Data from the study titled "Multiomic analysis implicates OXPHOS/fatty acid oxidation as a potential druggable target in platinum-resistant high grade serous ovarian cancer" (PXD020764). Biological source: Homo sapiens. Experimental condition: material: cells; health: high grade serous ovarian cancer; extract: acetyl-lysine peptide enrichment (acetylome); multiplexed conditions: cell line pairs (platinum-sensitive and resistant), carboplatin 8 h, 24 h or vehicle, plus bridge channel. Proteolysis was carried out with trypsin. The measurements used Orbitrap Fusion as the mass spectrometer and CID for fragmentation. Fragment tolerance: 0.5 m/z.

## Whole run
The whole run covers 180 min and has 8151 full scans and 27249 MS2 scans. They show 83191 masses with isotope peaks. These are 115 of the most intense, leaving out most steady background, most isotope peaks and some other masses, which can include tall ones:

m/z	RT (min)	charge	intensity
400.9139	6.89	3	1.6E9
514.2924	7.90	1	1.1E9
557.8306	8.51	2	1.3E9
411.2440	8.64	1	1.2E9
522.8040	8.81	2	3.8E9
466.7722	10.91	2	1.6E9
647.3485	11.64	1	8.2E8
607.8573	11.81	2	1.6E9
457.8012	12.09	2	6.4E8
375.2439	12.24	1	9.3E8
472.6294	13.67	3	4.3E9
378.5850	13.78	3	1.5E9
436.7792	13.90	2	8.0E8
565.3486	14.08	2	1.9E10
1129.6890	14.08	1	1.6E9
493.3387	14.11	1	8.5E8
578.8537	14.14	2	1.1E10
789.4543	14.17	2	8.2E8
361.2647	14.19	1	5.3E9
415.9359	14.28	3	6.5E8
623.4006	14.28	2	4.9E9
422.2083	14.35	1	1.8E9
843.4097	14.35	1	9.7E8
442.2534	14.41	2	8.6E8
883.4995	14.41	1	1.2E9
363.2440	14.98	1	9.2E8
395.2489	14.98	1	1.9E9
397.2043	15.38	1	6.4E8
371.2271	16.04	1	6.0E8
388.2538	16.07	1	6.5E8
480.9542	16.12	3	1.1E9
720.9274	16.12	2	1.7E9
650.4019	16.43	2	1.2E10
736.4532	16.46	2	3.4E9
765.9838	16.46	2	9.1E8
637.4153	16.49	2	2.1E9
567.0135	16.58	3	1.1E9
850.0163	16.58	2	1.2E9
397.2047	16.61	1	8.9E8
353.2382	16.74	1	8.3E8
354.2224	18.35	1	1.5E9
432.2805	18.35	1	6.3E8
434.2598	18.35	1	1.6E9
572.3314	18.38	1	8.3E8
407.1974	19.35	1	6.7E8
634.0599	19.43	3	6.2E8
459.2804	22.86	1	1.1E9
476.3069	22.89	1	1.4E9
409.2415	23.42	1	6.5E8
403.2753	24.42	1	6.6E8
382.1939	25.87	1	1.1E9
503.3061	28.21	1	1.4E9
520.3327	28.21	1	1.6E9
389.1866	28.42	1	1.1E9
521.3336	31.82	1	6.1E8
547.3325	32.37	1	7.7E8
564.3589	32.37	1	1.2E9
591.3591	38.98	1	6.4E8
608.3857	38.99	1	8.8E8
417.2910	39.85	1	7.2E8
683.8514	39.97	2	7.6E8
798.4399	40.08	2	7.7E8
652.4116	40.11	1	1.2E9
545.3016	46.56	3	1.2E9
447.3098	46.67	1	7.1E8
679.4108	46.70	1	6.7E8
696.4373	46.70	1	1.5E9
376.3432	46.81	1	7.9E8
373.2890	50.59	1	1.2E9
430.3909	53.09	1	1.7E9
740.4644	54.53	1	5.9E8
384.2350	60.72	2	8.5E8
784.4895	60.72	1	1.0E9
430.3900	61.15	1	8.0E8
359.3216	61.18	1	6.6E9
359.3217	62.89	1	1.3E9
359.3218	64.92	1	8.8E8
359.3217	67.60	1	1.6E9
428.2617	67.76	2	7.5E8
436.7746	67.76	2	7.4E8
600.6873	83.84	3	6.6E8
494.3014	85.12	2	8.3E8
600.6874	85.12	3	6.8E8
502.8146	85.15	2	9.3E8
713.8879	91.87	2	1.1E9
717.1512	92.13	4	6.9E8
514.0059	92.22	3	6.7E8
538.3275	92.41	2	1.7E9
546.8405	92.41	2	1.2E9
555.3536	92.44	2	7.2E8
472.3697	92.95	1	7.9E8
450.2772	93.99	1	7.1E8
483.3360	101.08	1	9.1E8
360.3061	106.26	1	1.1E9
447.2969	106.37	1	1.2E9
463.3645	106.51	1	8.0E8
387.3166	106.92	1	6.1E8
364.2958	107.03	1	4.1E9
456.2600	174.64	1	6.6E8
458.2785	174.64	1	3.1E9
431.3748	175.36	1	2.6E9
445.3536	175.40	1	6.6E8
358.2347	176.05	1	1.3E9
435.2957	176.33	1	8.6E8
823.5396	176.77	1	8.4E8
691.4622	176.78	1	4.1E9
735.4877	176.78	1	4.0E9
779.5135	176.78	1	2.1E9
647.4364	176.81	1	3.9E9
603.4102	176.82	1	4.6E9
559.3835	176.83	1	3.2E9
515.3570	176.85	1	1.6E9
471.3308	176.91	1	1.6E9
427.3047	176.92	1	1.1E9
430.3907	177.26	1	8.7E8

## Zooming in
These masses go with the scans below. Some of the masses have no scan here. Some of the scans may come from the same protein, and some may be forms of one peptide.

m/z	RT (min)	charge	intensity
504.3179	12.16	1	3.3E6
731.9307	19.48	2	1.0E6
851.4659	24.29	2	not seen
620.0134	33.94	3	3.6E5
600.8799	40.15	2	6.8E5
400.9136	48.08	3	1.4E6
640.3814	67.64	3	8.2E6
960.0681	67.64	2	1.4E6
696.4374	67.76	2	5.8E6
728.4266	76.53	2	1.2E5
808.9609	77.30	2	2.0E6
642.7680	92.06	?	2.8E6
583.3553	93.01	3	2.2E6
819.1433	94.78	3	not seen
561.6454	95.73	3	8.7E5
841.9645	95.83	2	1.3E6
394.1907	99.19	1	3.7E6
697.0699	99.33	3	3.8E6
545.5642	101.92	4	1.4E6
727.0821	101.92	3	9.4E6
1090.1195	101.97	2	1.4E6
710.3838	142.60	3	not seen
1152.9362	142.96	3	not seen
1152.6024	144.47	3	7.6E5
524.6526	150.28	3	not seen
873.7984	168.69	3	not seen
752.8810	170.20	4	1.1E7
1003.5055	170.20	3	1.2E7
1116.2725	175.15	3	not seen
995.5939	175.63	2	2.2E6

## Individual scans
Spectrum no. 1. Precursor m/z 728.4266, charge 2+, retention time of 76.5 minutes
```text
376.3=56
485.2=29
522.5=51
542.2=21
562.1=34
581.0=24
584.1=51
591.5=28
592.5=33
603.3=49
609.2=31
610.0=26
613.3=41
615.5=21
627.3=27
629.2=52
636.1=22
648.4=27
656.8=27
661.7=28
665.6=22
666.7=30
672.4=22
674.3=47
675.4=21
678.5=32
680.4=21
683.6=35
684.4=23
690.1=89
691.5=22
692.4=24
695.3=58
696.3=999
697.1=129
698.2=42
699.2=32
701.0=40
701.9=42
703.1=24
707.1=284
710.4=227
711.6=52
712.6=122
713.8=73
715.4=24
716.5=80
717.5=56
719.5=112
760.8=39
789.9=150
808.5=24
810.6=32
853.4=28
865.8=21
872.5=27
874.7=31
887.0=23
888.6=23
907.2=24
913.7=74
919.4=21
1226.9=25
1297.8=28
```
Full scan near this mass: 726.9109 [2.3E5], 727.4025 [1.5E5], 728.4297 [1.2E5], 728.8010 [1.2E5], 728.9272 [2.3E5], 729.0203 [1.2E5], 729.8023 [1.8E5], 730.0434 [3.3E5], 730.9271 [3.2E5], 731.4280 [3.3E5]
Fragment ions: y1 +K[+229.1629] = 376.3, y4 +M[+15.9949]YW = 872.5, b3 +[+229.1629]-AAL = 485.2, parent-H2O++ = 719.5
Rank 1: [+229.1629]-AALVM[+15.9949]YWK[+229.1629] - low, 60%
Protein: Wolframin (WFS1, O76024), if the peptide is right

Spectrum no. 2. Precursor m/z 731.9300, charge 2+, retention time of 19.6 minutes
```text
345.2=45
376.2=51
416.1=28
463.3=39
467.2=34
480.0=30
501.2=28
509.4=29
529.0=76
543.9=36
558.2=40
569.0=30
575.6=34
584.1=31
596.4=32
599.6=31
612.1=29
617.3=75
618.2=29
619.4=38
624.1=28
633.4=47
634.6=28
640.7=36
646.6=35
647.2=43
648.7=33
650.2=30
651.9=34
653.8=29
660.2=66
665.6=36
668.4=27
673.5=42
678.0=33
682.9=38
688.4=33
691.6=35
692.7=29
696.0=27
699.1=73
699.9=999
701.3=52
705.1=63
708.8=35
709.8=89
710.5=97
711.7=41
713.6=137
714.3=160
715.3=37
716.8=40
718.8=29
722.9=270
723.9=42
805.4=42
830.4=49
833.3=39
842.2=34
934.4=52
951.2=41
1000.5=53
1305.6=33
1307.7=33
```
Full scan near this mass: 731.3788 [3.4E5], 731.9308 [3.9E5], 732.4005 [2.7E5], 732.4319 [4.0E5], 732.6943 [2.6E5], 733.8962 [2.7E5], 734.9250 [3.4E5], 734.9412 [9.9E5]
Fragment ions: y1 +K[+229.1629] = 376.2, y2 +S = 463.3, y3 +K[+42.0106] = 633.4, y6 +TAE = 934.4, b1 +[+229.1629]-D = 345.2, b2 +A = 416.1, b5 +LTA = 701.3, b6 +E = 830.4, b7 +K[+42.0106] = 1000.5, a3 = 501.2, parent-H2O++ = 722.9
Rank 1: [+229.1629]-DALTAEK[+42.0106]SK[+229.1629] - high, 99%
Protein: Calcyclin-binding protein (CACYBP, Q9HB71)

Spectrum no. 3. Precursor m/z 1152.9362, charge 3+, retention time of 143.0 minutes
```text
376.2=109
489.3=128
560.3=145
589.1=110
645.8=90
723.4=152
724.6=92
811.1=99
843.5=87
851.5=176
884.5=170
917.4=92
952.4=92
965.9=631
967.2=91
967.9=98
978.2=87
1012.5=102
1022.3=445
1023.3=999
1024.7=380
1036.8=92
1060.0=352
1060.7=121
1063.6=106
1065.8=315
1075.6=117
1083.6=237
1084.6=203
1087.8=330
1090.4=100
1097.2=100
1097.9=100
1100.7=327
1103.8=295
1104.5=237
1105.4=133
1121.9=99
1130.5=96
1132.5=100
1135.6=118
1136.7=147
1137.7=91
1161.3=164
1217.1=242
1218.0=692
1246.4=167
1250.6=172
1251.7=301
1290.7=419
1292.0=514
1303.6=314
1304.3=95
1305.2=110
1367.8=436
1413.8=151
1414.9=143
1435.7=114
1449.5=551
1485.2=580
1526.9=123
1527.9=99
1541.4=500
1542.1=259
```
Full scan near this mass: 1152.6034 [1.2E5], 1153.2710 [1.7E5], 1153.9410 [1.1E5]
Fragment ions: y1 +K[+229.1629] = 376.2, y2 +L = 489.3, y3 +A = 560.3, y4 +Y = 723.4, y5 +Q = 851.5, y7 +GD = 1023.3, y8 +L = 1136.7, y9 +N = 1250.6, y11 +LY = 1526.9, y16++ = 1083.6, b5 = 843.5, b7 +GY = 1063.6, b13++ = 884.5, b14++ +Y = 965.9, b15++ +L = 1022.3, b16++ +Y = 1104.5, b17++ +N = 1161.3, b18++ +L = 1218.0, b19++ +G = 1246.4, b20++ +D = 1303.6, b21++ +Q = 1367.8, b22++ +Y = 1449.5, b23++ +A = 1485.2, b24++ +L = 1541.4, y10 or y22++ = 1413.8, y8 iso1 = 1137.7, y11 iso1 = 1527.9
Rank 1: [+229.1629]-THYIVGYN[+0.9840]LPSYEYLYNLGDQYALK[+229.1629] - medium, 70%
Protein: Dolichyl-diphosphooligosaccharide--protein glycosyltransferase subunit 1 (RPN1, P04843), if the peptide is right

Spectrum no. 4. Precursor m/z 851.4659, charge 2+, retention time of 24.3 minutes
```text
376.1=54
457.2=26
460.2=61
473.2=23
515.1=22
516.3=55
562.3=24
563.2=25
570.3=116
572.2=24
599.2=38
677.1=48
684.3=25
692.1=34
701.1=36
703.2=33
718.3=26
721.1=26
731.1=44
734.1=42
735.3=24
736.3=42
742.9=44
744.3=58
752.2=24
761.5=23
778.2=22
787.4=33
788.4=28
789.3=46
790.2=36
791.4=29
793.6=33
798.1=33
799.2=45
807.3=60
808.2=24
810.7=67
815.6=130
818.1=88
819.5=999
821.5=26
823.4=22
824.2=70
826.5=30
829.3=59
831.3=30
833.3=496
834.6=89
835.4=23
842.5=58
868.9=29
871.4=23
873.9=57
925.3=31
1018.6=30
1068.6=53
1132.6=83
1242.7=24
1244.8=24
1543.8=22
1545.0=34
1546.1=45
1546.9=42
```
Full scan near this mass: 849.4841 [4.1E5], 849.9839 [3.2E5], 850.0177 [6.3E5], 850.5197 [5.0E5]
Fragment ions: y1 +K[+229.1629] = 376.1, y2 +P = 473.2, y3 +P = 570.3, y5 +M[+15.9949]N = 831.3, y8 +IQK[+42.0106] = 1242.7, b2 +[+229.1629]-DD = 460.2, b5 +IQK[+42.0106] = 871.4, b6 +M[+15.9949] = 1018.6, b7 +N = 1132.6
Rank 1: [+229.1629]-DDIQK[+42.0106]M[+15.9949]NPPK[+229.1629] - fairly high, 90%
Protein: Myosin-9 (MYH9, P35579) (or a close relative)

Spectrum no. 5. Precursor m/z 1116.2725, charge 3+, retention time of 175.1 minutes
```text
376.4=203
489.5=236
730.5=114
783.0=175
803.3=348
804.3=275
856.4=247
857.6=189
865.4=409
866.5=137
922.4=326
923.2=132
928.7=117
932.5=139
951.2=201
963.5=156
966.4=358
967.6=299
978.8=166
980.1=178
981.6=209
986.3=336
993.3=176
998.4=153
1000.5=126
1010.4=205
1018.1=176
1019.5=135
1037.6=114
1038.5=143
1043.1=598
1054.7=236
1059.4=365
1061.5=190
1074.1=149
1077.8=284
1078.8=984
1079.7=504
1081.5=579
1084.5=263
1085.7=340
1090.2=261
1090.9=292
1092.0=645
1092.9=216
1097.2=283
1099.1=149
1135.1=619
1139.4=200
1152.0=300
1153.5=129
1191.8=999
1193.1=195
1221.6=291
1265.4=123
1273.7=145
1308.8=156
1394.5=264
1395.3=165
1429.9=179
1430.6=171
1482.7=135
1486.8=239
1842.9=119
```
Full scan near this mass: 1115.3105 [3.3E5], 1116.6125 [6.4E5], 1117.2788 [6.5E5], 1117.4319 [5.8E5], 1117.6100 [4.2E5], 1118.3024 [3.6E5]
Fragment ions: y1 +K[+229.1629] = 376.4, y2 +L = 489.5, y5 +NEA = 803.3, y6 +Y = 966.4, y19++ = 1193.1, b12++ = 865.4, b13 +L = 1842.9, b13++ = 922.4, b15++ +GA = 986.3, b17++ +LA = 1077.8, b22++ = 1394.5, y7-H2O = 1061.5, b12-H2O++ = 856.4
Rank 1: [+229.1629]-DQEVNFQEYVTFLGALALIYNEALK[+229.1629] - fairly high, 90%
Protein: Protein S100-A6 (S100A6, P06703)

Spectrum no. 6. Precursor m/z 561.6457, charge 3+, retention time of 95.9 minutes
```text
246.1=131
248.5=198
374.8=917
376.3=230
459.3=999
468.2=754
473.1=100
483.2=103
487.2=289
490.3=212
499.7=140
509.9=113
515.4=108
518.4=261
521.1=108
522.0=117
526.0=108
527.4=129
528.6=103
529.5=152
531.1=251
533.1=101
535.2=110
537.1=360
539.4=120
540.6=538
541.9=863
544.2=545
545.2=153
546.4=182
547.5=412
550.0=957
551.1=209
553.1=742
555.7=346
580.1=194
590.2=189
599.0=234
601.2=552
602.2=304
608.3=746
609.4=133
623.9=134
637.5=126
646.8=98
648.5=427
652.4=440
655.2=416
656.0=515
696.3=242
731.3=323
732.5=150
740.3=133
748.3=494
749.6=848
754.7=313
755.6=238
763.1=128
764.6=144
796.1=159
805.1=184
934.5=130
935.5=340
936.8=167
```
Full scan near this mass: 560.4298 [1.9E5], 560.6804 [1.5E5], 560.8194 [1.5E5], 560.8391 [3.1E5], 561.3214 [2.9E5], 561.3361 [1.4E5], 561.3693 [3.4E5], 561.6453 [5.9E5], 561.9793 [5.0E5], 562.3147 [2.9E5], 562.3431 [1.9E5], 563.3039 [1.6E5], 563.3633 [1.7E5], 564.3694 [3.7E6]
Fragment ions: y2 +AR = 246.1, y4 +LQ = 487.2, y5 +N = 601.2, y6 +F = 748.3, y6++ = 374.8, y7 +W = 934.5, y8++ +T = 518.4, b4 = 648.5, b5 +T = 749.6, b6 +W = 935.5, b7++ +F = 541.9, b8++ +N = 599.0, b9++ +L = 655.2, b6++ or y7++ = 468.2, parent-H2O+++ = 555.7
Rank 1: [+229.1629]-AIAYTWFNLQAR - high, 99%
Protein: Nuclear factor 1 B-type (NFIB, O00712)

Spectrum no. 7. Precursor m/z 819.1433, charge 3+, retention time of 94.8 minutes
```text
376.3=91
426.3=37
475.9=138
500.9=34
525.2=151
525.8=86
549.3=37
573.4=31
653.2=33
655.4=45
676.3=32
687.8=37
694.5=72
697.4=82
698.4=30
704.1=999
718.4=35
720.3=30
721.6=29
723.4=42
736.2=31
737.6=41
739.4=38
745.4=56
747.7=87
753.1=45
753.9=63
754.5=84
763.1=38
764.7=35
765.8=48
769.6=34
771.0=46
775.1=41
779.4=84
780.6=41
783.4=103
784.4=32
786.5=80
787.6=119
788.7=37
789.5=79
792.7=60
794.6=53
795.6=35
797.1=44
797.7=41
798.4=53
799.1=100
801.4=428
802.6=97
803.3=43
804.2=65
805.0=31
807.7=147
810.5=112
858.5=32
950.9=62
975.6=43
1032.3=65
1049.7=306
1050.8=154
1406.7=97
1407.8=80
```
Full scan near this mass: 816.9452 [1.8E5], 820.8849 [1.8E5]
Fragment ions: y7 = 858.5, y12++ = 655.4, y13 +P = 1406.7, y13++ = 704.1, b5 = 697.4, b6 +G = 754.5, b8++ +PV = 475.9, b9 +V = 1049.7, b13++ = 694.5, b5 iso1 = 698.4, b9 iso1 = 1050.8, y13 iso1 = 1407.8
Rank 1: [+229.1629]-GSPLLGPVVPGPSPIPSVTEK[+42.0106]R - fairly high, 90%
Protein: Centromere protein F (CENPF, P49454)

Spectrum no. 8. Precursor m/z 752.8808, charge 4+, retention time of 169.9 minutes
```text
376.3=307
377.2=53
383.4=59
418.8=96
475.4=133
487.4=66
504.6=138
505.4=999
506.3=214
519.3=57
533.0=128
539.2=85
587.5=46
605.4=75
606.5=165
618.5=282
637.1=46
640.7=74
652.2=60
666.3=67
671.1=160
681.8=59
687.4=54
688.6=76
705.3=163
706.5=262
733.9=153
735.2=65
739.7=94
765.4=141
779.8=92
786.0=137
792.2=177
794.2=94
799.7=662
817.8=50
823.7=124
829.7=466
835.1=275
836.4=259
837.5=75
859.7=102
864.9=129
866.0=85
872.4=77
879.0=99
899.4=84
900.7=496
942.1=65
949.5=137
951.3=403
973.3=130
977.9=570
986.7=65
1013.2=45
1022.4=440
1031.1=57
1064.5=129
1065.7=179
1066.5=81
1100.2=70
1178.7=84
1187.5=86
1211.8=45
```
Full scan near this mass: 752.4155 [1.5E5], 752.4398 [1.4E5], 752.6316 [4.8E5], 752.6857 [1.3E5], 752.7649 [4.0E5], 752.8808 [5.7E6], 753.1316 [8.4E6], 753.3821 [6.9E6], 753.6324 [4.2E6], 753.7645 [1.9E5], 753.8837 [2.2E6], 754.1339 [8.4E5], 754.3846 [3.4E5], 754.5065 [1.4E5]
Fragment ions: y1 +K[+229.1629] = 376.3, y2 +E = 505.4, y3 +L = 618.5, y4 +S = 705.3, y8++ = 519.3, y10++ +TA = 605.4, y11++ +A = 640.7, y12++ +M = 706.5, y14++ +QE = 835.1, y15++ +E = 899.4, y16++ +F = 973.3, b3 +[+229.1629]-LC[+57.0215]Y = 666.3, b4 +V = 765.4, b6 +AL = 949.5, b7 +D = 1064.5, b8 +F = 1211.8, b11++ +EQE = 799.7, b12++ +M = 864.9, b13++ +A = 900.7, b14++ +T = 951.3, b15++ +A = 986.7, b16++ +A = 1022.4, b17++ +S = 1065.7, y2-H2O = 487.4, y4-H2O = 687.4, b14-H2O++ = 942.1, b16-H2O++ = 1013.2, b18-H2O++ = 1100.2, a2 or b6++ = 475.4, y1 iso1 = 377.2, y2 iso1 = 506.3
Rank 1: [+229.1629]-LC[+57.0215]YVALDFEQEMATAASSSSLEK[+229.1629] - high, 99%
Protein: Actin, cytoplasmic 2 (ACTG1, P63261) (or a close relative)

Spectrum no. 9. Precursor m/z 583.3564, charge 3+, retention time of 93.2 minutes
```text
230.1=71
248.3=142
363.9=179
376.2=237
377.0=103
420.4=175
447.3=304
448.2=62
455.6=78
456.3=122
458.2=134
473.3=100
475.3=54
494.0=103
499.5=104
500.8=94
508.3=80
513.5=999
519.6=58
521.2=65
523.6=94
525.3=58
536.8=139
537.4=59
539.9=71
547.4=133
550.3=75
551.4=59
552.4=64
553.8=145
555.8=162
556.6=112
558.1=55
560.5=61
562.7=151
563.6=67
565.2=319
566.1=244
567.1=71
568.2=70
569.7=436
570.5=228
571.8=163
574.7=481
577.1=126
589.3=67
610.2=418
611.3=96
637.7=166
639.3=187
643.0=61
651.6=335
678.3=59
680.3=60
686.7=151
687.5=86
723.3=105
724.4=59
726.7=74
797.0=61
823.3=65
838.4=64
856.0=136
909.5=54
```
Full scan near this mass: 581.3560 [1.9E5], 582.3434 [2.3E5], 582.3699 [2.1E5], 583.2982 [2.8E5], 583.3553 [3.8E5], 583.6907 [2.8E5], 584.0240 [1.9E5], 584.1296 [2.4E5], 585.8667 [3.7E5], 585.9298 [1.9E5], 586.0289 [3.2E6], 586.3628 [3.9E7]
Fragment ions: y1 +K[+229.1629] = 376.2, y2 +A = 447.3, y3 +Y = 610.2, y4 +I = 723.3, y5 +D = 838.4, y6 +A = 909.5, b3 +[+229.1629]-VFL = 589.3, b4++ +H = 363.9, b5++ +L = 420.4, b7++ +AD = 513.5, b8++ +I = 569.7, b9++ +Y = 651.6, b10++ +A = 686.7, b2-H2O = 458.2, y3 iso1 = 611.3, y4 iso1 = 724.4
Rank 1: [+229.1629]-VFLHLADIYAK[+229.1629] - high, 99%
Protein: Protein RRP5 homolog (PDCD11, Q14690)

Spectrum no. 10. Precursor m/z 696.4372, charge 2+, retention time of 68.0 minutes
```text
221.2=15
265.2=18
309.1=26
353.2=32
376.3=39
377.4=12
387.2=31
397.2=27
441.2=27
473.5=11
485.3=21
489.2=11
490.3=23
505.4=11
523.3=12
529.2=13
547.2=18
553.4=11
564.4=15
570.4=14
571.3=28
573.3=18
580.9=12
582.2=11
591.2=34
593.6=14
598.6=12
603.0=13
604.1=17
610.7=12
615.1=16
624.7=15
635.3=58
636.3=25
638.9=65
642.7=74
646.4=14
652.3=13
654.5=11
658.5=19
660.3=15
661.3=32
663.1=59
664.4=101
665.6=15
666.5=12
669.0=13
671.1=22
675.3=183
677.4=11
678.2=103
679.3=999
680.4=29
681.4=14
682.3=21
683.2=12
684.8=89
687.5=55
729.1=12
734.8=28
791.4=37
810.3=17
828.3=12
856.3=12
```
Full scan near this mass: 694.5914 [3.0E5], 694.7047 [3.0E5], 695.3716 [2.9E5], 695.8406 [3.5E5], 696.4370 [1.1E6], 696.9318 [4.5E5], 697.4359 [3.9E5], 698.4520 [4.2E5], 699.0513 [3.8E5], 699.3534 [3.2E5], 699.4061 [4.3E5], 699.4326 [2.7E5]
Fragment ions: -
Rank 1: unidentified

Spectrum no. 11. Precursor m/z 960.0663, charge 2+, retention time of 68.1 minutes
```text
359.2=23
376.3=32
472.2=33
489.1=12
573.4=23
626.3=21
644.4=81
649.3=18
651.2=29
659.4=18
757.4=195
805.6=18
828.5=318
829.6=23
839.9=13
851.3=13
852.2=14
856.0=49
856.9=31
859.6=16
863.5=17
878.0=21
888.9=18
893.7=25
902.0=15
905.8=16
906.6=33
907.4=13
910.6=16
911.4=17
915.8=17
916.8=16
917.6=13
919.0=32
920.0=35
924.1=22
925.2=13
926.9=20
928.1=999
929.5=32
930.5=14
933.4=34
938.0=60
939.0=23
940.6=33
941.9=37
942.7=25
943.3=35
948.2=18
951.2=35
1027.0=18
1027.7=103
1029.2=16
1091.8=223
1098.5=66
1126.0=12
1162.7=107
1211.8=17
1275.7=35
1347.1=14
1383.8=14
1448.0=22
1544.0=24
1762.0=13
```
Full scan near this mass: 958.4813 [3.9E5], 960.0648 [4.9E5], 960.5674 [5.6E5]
Fragment ions: y1 +K[+229.1629] = 376.3, y7 = 1091.8, y8 +A = 1162.7, y9 +L = 1275.7, b2 +[+229.1629]-EI = 472.2, b3 +T = 573.4, b4 +A = 644.4, b5 +L = 757.4, b6 +A = 828.5, b4-H2O = 626.3, parent-H2O++ = 951.2, b6 iso1 = 829.6
Rank 1: [+229.1629]-EITALAPSTM[+15.9949]K[+42.0106]IK[+229.1629] - high, 99%
Protein: Actin, cytoplasmic 2 (ACTG1, P63261) (or a close relative)

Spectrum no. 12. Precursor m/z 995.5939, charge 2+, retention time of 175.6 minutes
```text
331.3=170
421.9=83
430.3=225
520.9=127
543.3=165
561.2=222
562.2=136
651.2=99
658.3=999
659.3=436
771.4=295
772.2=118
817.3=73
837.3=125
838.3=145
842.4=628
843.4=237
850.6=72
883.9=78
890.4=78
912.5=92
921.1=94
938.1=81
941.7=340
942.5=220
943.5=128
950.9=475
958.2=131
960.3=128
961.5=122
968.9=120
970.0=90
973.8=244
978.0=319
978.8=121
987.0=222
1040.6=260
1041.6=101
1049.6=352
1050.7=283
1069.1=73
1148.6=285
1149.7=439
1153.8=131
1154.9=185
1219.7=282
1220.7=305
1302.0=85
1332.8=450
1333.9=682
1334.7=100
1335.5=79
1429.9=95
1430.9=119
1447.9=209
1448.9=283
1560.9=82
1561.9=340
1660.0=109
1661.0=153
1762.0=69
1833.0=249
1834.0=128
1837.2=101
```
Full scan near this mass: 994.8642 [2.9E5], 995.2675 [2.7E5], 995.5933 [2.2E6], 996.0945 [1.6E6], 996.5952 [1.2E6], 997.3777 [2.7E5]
Fragment ions: y5 = 561.2, y7 +FE = 837.3, y8 +L = 950.9, y9 +V = 1049.6, y10 +V = 1148.6, y11 +A = 1219.7, y12 +L = 1332.8, y13 +D = 1447.9, y14 +L = 1560.9, y15 +V = 1660.0, b1 +[+229.1629]-T = 331.3, b2 +V = 430.3, b3 +L = 543.3, b4 +D = 658.3, b5 +L = 771.4, b6 +A = 842.4, b7 +V = 941.7, b8 +V = 1040.6, b9 +L = 1153.8, b11 +FE = 1429.9, b4 iso1 = 659.3, b5 iso1 = 772.2, b6 iso1 = 843.4, b7 iso1 = 942.5, b8 iso1 = 1041.6, y9 iso1 = 1050.7
Rank 1: [+229.1629]-TVLDLAVVLFETATLR - high, 99%
Protein: Endoplasmin (HSP90B1, P14625)

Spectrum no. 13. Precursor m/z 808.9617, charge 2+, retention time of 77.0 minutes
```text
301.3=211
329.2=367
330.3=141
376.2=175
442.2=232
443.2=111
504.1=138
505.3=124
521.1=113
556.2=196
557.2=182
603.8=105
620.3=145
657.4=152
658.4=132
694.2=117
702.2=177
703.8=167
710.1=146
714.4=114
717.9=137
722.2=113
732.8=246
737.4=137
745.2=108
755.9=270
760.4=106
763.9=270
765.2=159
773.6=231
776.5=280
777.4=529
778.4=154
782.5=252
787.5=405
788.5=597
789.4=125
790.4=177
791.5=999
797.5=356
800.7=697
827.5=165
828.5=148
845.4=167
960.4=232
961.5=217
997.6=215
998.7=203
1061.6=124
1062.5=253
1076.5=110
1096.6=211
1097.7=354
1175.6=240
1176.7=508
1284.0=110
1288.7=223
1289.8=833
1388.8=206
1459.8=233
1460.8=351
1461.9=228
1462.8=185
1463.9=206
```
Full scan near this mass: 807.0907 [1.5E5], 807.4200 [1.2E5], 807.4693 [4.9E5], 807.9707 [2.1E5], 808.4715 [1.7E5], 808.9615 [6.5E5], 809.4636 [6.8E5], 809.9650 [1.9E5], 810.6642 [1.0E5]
Fragment ions: y3 +WC[+57.0215]R = 521.1, y4 +V = 620.3, y5 +K[+42.0106] = 790.4, y7 +GI = 960.4, y8 +T = 1061.6, y9 +N = 1175.6, y10 +I = 1288.7, b1 +[+229.1629]-V = 329.2, b2 +I = 442.2, b4 +NT = 657.4, b5 +G = 714.4, b6 +I = 827.5, b7 +K[+42.0106] = 997.6, b8 +V = 1096.6, a1 = 301.3
Rank 1: [+229.1629]-VINTGIK[+42.0106]VWC[+57.0215]R - high, 99%
Protein: RNA cytosine C(5)-methyltransferase NSUN2 (NSUN2, Q08J23)

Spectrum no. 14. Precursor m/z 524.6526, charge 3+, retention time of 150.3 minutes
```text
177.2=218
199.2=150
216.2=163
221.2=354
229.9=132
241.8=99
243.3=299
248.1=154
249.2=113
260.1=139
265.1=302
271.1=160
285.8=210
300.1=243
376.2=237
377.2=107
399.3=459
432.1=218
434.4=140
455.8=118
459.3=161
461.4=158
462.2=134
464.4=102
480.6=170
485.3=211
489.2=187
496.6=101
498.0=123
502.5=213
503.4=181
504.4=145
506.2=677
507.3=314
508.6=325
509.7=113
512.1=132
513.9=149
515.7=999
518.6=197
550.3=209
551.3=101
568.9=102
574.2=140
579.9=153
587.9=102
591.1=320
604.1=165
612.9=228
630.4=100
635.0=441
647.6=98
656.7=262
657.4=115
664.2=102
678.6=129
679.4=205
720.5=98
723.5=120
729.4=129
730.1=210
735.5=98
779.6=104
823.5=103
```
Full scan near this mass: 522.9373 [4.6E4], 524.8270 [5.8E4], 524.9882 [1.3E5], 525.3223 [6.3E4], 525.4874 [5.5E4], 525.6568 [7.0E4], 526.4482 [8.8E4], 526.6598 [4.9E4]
Fragment ions: -
Rank 1: unknown

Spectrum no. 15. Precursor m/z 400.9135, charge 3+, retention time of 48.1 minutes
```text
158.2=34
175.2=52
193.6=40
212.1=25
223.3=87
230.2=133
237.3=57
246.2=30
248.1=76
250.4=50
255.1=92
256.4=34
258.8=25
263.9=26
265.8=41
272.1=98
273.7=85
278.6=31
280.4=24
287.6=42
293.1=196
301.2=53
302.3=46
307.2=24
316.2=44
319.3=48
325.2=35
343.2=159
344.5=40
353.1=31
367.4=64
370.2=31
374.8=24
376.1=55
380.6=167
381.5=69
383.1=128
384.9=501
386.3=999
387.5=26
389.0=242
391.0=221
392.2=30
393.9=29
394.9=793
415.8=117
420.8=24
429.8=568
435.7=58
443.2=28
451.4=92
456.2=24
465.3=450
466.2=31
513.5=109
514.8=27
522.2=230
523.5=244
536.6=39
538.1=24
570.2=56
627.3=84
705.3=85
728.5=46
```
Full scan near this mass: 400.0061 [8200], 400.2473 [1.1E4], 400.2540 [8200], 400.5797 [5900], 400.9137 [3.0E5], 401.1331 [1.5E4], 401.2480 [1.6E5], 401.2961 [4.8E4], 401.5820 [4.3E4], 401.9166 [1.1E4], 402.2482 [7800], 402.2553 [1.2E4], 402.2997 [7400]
Fragment ions: -
Rank 1: not identified

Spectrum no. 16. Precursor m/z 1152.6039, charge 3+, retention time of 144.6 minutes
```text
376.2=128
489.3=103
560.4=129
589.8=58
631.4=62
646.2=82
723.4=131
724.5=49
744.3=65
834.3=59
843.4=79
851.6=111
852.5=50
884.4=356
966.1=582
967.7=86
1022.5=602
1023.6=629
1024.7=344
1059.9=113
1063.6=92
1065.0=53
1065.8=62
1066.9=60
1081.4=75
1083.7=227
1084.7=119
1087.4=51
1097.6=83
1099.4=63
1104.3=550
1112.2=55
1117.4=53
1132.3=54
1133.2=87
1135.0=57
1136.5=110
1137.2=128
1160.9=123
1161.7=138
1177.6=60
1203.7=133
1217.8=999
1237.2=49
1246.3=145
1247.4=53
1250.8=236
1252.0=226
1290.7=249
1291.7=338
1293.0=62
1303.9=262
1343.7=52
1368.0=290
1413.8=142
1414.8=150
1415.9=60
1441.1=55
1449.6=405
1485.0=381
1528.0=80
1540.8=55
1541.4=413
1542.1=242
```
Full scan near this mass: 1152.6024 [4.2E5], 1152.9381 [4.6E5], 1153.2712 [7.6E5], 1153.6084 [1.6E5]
Fragment ions: y1 +K[+229.1629] = 376.2, y2 +L = 489.3, y3 +A = 560.4, y4 +Y = 723.4, y5 +Q = 851.6, y7 +GD = 1023.6, y8 +L = 1136.5, y9 +N = 1250.8, y10 +Y = 1413.8, y16++ = 1083.7, b3 +[+229.1629]-THY = 631.4, b4 +I = 744.3, b5 +V = 843.4, b7 +GY = 1063.6, b8 +N = 1177.6, b9 +L = 1290.7, b9++ = 646.2, b13++ = 884.4, b15++ +YL = 1022.5, b17++ +YN = 1160.9, b24++ = 1540.8, y4 iso1 = 724.5, y5 iso1 = 852.5, y7 iso1 = 1024.7, y9 iso1 = 1252.0, y10 iso1 = 1414.8
Rank 1: [+229.1629]-THYIVGYNLPSYEYLYNLGDQYALK[+229.1629] - high, 99%
Protein: Dolichyl-diphosphooligosaccharide--protein glycosyltransferase subunit 1 (RPN1, P04843)

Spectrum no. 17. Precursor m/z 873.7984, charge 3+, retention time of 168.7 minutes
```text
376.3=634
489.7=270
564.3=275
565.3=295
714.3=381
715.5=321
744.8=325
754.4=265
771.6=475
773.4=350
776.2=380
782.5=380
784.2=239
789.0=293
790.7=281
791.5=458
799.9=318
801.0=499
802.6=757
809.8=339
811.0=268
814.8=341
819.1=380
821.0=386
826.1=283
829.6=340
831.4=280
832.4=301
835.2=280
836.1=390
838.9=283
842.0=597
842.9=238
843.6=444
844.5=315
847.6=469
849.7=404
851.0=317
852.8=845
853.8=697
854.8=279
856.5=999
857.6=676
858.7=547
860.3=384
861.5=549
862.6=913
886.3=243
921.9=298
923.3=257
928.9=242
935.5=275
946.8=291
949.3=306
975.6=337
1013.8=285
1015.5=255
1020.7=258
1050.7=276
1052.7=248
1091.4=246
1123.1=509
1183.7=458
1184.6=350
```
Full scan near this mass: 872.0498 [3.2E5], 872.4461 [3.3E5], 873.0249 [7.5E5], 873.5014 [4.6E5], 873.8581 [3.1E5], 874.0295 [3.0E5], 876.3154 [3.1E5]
Fragment ions: -
Rank 1: no confident match

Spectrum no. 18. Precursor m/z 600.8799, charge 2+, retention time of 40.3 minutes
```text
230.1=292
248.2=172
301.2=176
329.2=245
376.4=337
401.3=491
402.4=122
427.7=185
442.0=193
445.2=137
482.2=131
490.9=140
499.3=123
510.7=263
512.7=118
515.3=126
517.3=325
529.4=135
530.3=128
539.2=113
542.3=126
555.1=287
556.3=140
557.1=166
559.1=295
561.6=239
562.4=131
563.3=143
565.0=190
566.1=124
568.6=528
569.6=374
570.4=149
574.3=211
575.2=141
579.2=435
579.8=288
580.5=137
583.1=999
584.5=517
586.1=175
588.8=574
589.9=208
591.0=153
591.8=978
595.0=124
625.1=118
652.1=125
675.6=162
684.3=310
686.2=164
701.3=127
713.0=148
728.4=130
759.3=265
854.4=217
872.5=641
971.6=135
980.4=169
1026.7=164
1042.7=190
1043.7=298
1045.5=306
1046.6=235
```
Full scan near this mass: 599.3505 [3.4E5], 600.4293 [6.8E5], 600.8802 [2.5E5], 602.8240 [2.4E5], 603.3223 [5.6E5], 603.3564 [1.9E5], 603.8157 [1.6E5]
Fragment ions: y4 = 517.3, y6 +LE = 759.3, y7 +L = 872.5, b1 +[+229.1629]-V = 329.2, b2 +L = 442.0, b3 +L = 555.1, b4 +E = 684.3, b5 +K[+42.0106] = 854.4, b7 +AT = 1026.7, a1 = 301.2, parent-H2O++ = 591.8, b3 iso1 = 556.3
Rank 1: [+229.1629]-VLLEK[+42.0106]ATR - high, 98%
Protein: Calcyclin-binding protein (CACYBP, Q9HB71)

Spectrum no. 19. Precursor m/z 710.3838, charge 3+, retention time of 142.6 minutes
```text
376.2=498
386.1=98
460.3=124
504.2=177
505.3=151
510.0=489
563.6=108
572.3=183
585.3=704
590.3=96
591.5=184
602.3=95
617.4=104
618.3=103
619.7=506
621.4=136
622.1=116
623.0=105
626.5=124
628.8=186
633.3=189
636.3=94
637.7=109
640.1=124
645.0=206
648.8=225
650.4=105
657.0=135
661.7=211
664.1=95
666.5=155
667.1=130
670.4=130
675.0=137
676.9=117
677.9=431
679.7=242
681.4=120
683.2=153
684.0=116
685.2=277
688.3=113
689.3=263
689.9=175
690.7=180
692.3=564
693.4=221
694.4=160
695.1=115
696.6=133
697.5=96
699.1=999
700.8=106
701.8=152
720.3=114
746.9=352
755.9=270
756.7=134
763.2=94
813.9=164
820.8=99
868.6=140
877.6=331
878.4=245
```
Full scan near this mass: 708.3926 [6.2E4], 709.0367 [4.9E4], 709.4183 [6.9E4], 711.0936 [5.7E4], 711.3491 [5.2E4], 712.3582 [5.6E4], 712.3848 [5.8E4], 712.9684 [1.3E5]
Fragment ions: y1 +K[+229.1629] = 376.2, y4 +TNE = 720.3, b7++ = 460.3, b8++ +V = 510.0, b9++ +Y = 591.5, b10++ +D = 648.8, b12++ +IT = 755.9, b14++ +NE = 877.6, b12-H2O++ = 746.9
Rank 1: [+229.1629]-GAM[+15.9949]GIMLVYDITNEK[+229.1629] - low, 55% or [+229.1629]-GAMGIM[+15.9949]LVYDITNEK[+229.1629] - very low, 35%
Too few site-determining ions to place the modification firmly.
Protein: Ras-related protein Rab-8A (RAB8A, P61006) (or a close relative)

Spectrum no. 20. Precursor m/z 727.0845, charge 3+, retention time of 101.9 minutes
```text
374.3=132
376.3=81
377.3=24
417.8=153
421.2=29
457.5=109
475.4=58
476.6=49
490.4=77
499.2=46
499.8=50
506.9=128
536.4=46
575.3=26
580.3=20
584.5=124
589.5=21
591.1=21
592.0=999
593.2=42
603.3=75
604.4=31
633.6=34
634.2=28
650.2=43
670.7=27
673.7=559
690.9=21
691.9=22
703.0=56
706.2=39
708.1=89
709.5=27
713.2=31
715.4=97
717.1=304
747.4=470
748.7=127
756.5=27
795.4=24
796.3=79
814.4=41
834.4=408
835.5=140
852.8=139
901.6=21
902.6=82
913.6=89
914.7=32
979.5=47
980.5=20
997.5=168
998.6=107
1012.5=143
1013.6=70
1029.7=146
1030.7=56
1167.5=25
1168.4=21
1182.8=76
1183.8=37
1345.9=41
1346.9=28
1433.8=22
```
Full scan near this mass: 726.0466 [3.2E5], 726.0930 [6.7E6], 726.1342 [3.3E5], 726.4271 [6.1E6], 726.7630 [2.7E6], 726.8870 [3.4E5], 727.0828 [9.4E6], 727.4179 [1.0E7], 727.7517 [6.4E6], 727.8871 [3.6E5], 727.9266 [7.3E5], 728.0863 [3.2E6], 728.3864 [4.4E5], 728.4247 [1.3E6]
Fragment ions: y1 +K[+229.1629] = 376.3, y2 +C[+57.0215] = 536.4, y3 +N = 650.2, y4 +P = 747.4, y4++ = 374.3, y5 +S = 834.4, y5++ = 417.8, y6 +Y = 997.5, y7 +K[+42.0106] = 1167.5, y7++ = 584.5, b2 +[+229.1629]-FI = 490.4, b3 +I = 603.3, b5 +PN = 814.4, b6 +V = 913.6, b6++ = 457.5, b7 +V = 1012.5, b7++ = 506.9, b8 +K[+42.0106] = 1182.8, b8++ = 592.0, b9 +Y = 1345.9, b9++ = 673.7, b10++ +S = 717.1, y6-H2O = 979.5, b10-H2O++ = 708.1, b3 iso1 = 604.4, y5 iso1 = 835.5, b6 iso1 = 914.7, y6 iso1 = 998.6, b7 iso1 = 1013.6, y7 iso1 = 1168.4, b8 iso1 = 1183.8, b9 iso1 = 1346.9
Rank 1: [+229.1629]-FIIPNVVK[+42.0106]YSPNC[+57.0215]K[+229.1629] - high, 99%
Protein: L-lactate dehydrogenase A chain (LDHA, P00338)

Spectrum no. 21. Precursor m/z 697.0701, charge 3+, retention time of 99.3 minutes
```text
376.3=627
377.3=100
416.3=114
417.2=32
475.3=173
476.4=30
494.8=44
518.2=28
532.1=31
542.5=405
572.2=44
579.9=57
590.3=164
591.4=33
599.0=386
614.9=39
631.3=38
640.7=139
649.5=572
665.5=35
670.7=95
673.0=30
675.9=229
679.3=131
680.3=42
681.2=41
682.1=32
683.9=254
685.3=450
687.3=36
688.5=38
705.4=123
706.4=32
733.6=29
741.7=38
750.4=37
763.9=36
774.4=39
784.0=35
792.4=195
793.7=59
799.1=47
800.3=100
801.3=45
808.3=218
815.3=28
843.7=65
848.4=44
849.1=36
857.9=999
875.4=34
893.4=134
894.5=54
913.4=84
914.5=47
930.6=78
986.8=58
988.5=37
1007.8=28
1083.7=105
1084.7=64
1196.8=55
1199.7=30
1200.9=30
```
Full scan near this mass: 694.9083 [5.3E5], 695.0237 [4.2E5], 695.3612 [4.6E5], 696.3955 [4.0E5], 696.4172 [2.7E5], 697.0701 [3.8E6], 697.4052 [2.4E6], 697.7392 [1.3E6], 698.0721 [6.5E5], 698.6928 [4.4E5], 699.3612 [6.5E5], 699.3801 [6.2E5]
Fragment ions: y1 +K[+229.1629] = 376.3, y2 +V = 475.3, y3 +D = 590.3, y4 +D = 705.4, y5 +S = 792.4, y6 +T = 893.4, b2 +[+229.1629]-SV = 416.3, b5 +PTW = 800.3, b6 +L = 913.4, b7 +K[+42.0106] = 1083.7, b7++ = 542.5, b8 +L = 1196.8, b8++ = 599.0, b9++ +T = 649.5, b11++ +SD = 750.4, b12++ +D = 808.3, b13++ +V = 857.9, y5-H2O = 774.4, y6-H2O = 875.4, y7-H2O = 988.5, b10-H2O++ = 683.9, y1 iso1 = 377.3, b2 iso1 = 417.2, y2 iso1 = 476.4, y3 iso1 = 591.4, y4 iso1 = 706.4, b5 iso1 = 801.3, y6 iso1 = 894.5, b6 iso1 = 914.5, b7 iso1 = 1084.7
Rank 1: [+229.1629]-SVPTWLK[+42.0106]LTSDDVK[+229.1629] - high, 99%
Protein: Small ribosomal subunit protein uS15 (RPS13, P62277)

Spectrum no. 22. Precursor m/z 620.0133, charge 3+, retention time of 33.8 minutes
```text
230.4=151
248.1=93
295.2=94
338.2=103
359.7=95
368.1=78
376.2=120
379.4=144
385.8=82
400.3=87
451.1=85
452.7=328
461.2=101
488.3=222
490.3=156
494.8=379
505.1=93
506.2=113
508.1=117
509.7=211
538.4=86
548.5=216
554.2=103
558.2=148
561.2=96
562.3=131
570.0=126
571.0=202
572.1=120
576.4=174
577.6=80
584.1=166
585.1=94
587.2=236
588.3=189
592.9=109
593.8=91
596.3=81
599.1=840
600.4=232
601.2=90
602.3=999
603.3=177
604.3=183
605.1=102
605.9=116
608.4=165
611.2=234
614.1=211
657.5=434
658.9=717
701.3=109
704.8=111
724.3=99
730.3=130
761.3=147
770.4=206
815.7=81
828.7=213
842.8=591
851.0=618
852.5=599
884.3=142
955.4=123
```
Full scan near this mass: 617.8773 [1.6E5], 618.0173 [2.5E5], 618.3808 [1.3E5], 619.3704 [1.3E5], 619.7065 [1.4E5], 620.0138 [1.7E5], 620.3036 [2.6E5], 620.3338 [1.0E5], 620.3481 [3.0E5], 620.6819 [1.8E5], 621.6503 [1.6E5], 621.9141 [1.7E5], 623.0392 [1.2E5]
Fragment ions: y7++ = 488.3, b2 +[+229.1629]-GI = 400.3, b4 +SI = 600.4, b5 +K[+42.0106] = 770.4, b5++ = 385.8, b8++ +LQE = 571.0, b12++ = 842.8, y5-NH3 = 701.3, parent-H2O+++ = 614.1, b4 iso1 = 601.2
Rank 1: [+229.1629]-GISIK[+42.0106]LQEEERER - high, 99%
Protein: Small ribosomal subunit protein eS17 (RPS17, P08708)

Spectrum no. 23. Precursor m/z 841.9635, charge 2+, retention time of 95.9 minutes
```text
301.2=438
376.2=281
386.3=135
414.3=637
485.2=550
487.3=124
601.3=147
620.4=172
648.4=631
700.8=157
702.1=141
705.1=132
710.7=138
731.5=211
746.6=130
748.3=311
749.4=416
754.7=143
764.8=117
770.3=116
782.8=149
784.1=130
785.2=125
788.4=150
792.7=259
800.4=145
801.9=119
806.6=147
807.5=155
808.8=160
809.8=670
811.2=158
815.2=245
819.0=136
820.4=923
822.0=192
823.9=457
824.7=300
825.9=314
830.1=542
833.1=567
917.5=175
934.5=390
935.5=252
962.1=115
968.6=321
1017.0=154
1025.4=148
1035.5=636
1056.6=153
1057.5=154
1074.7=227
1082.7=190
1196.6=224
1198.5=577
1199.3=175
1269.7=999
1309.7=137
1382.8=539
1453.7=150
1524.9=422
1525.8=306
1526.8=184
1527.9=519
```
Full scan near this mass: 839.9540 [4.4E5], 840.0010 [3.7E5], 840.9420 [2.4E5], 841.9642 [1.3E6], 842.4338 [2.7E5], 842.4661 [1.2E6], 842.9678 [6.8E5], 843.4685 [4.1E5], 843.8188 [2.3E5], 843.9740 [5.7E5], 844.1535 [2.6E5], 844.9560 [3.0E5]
The same neutral mass as scan 6, in a different charge state and at about the same time. Shared peaks include that scan's b4, b5, y4, y5, y6 and y7.
Fragment ions: y4 = 487.3, y5 +N = 601.3, y6 +F = 748.3, y7 +W = 934.5, y8 +T = 1035.5, y9 +Y = 1198.5, y10 +A = 1269.7, y11 +I = 1382.8, b1 +[+229.1629]-A = 301.2, b2 +I = 414.3, b3 +A = 485.2, b4 +Y = 648.4, b5 +T = 749.4, b7 +WF = 1082.7, b8 +N = 1196.6, b9 +L = 1309.7, b5-H2O = 731.5, a2 = 386.3, a4 = 620.4, b6-H2O or y7-NH3 = 917.5, parent-H2O++ = 833.1
Rank 1: [+229.1629]-AIAYTWFNLQAR - high, 99%
Protein: Nuclear factor 1 B-type (NFIB, O00712)

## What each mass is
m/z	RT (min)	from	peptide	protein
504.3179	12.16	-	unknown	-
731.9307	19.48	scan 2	[+229.1629]-DALTAEK[+42.0106]SK[+229.1629]	CACYBP
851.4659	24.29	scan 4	[+229.1629]-DDIQK[+42.0106]M[+15.9949]NPPK[+229.1629]	MYH9 (or a close relative)
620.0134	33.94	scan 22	[+229.1629]-GISIK[+42.0106]LQEEERER	RPS17
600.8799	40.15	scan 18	[+229.1629]-VLLEK[+42.0106]ATR	CACYBP
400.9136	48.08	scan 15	unknown	-
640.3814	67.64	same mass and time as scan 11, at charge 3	[+229.1629]-EITALAPSTM[+15.9949]K[+42.0106]IK[+229.1629]	ACTG1 (or a close relative)
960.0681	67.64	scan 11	[+229.1629]-EITALAPSTM[+15.9949]K[+42.0106]IK[+229.1629]	ACTG1 (or a close relative)
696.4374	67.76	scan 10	unknown	-
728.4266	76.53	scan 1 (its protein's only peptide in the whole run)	[+229.1629]-AALVM[+15.9949]YWK[+229.1629] (uncertain)	WFS1, if the peptide is right (rests on one peptide)
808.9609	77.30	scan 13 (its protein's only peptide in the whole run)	[+229.1629]-VINTGIK[+42.0106]VWC[+57.0215]R	NSUN2 (rests on one peptide)
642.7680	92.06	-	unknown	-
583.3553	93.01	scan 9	[+229.1629]-VFLHLADIYAK[+229.1629]	PDCD11
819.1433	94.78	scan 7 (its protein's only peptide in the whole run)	[+229.1629]-GSPLLGPVVPGPSPIPSVTEK[+42.0106]R	CENPF (rests on one peptide)
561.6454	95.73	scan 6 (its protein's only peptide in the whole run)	[+229.1629]-AIAYTWFNLQAR	NFIB (rests on one peptide)
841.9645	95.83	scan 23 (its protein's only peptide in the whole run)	[+229.1629]-AIAYTWFNLQAR	NFIB (rests on one peptide)
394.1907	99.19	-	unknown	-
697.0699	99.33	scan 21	[+229.1629]-SVPTWLK[+42.0106]LTSDDVK[+229.1629]	RPS13
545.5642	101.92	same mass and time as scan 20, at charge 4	[+229.1629]-FIIPNVVK[+42.0106]YSPNC[+57.0215]K[+229.1629]	LDHA
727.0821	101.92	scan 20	[+229.1629]-FIIPNVVK[+42.0106]YSPNC[+57.0215]K[+229.1629]	LDHA
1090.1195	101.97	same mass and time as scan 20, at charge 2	[+229.1629]-FIIPNVVK[+42.0106]YSPNC[+57.0215]K[+229.1629]	LDHA
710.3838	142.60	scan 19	[+229.1629]-GAM[+15.9949]GIMLVYDITNEK[+229.1629] (site uncertain)	RAB8A (or a close relative)
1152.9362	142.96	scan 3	[+229.1629]-THYIVGYN[+0.9840]LPSYEYLYNLGDQYALK[+229.1629] (uncertain)	RPN1, if the peptide is right
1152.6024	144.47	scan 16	[+229.1629]-THYIVGYNLPSYEYLYNLGDQYALK[+229.1629]	RPN1
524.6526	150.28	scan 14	unknown	-
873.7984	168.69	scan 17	unknown	-
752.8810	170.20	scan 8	[+229.1629]-LC[+57.0215]YVALDFEQEMATAASSSSLEK[+229.1629]	ACTG1 (or a close relative)
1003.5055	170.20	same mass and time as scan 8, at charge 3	[+229.1629]-LC[+57.0215]YVALDFEQEMATAASSSSLEK[+229.1629]	ACTG1 (or a close relative)
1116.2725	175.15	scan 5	[+229.1629]-DQEVNFQEYVTFLGALALIYNEALK[+229.1629]	S100A6
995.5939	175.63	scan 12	[+229.1629]-TVLDLAVVLFETATLR	HSP90B1

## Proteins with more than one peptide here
- Scans 2 and 18: 2 peptides of Calcyclin-binding protein (CACYBP, Q9HB71). These scans cover residues 15-22 and 27-35 of its 228 residues.
- Scans 8 and 11: 2 peptides of Actin, cytoplasmic 2 (ACTG1, P63261). These scans cover residues 216-238 and 316-328 of its 375 residues. Each could also come from a close relative.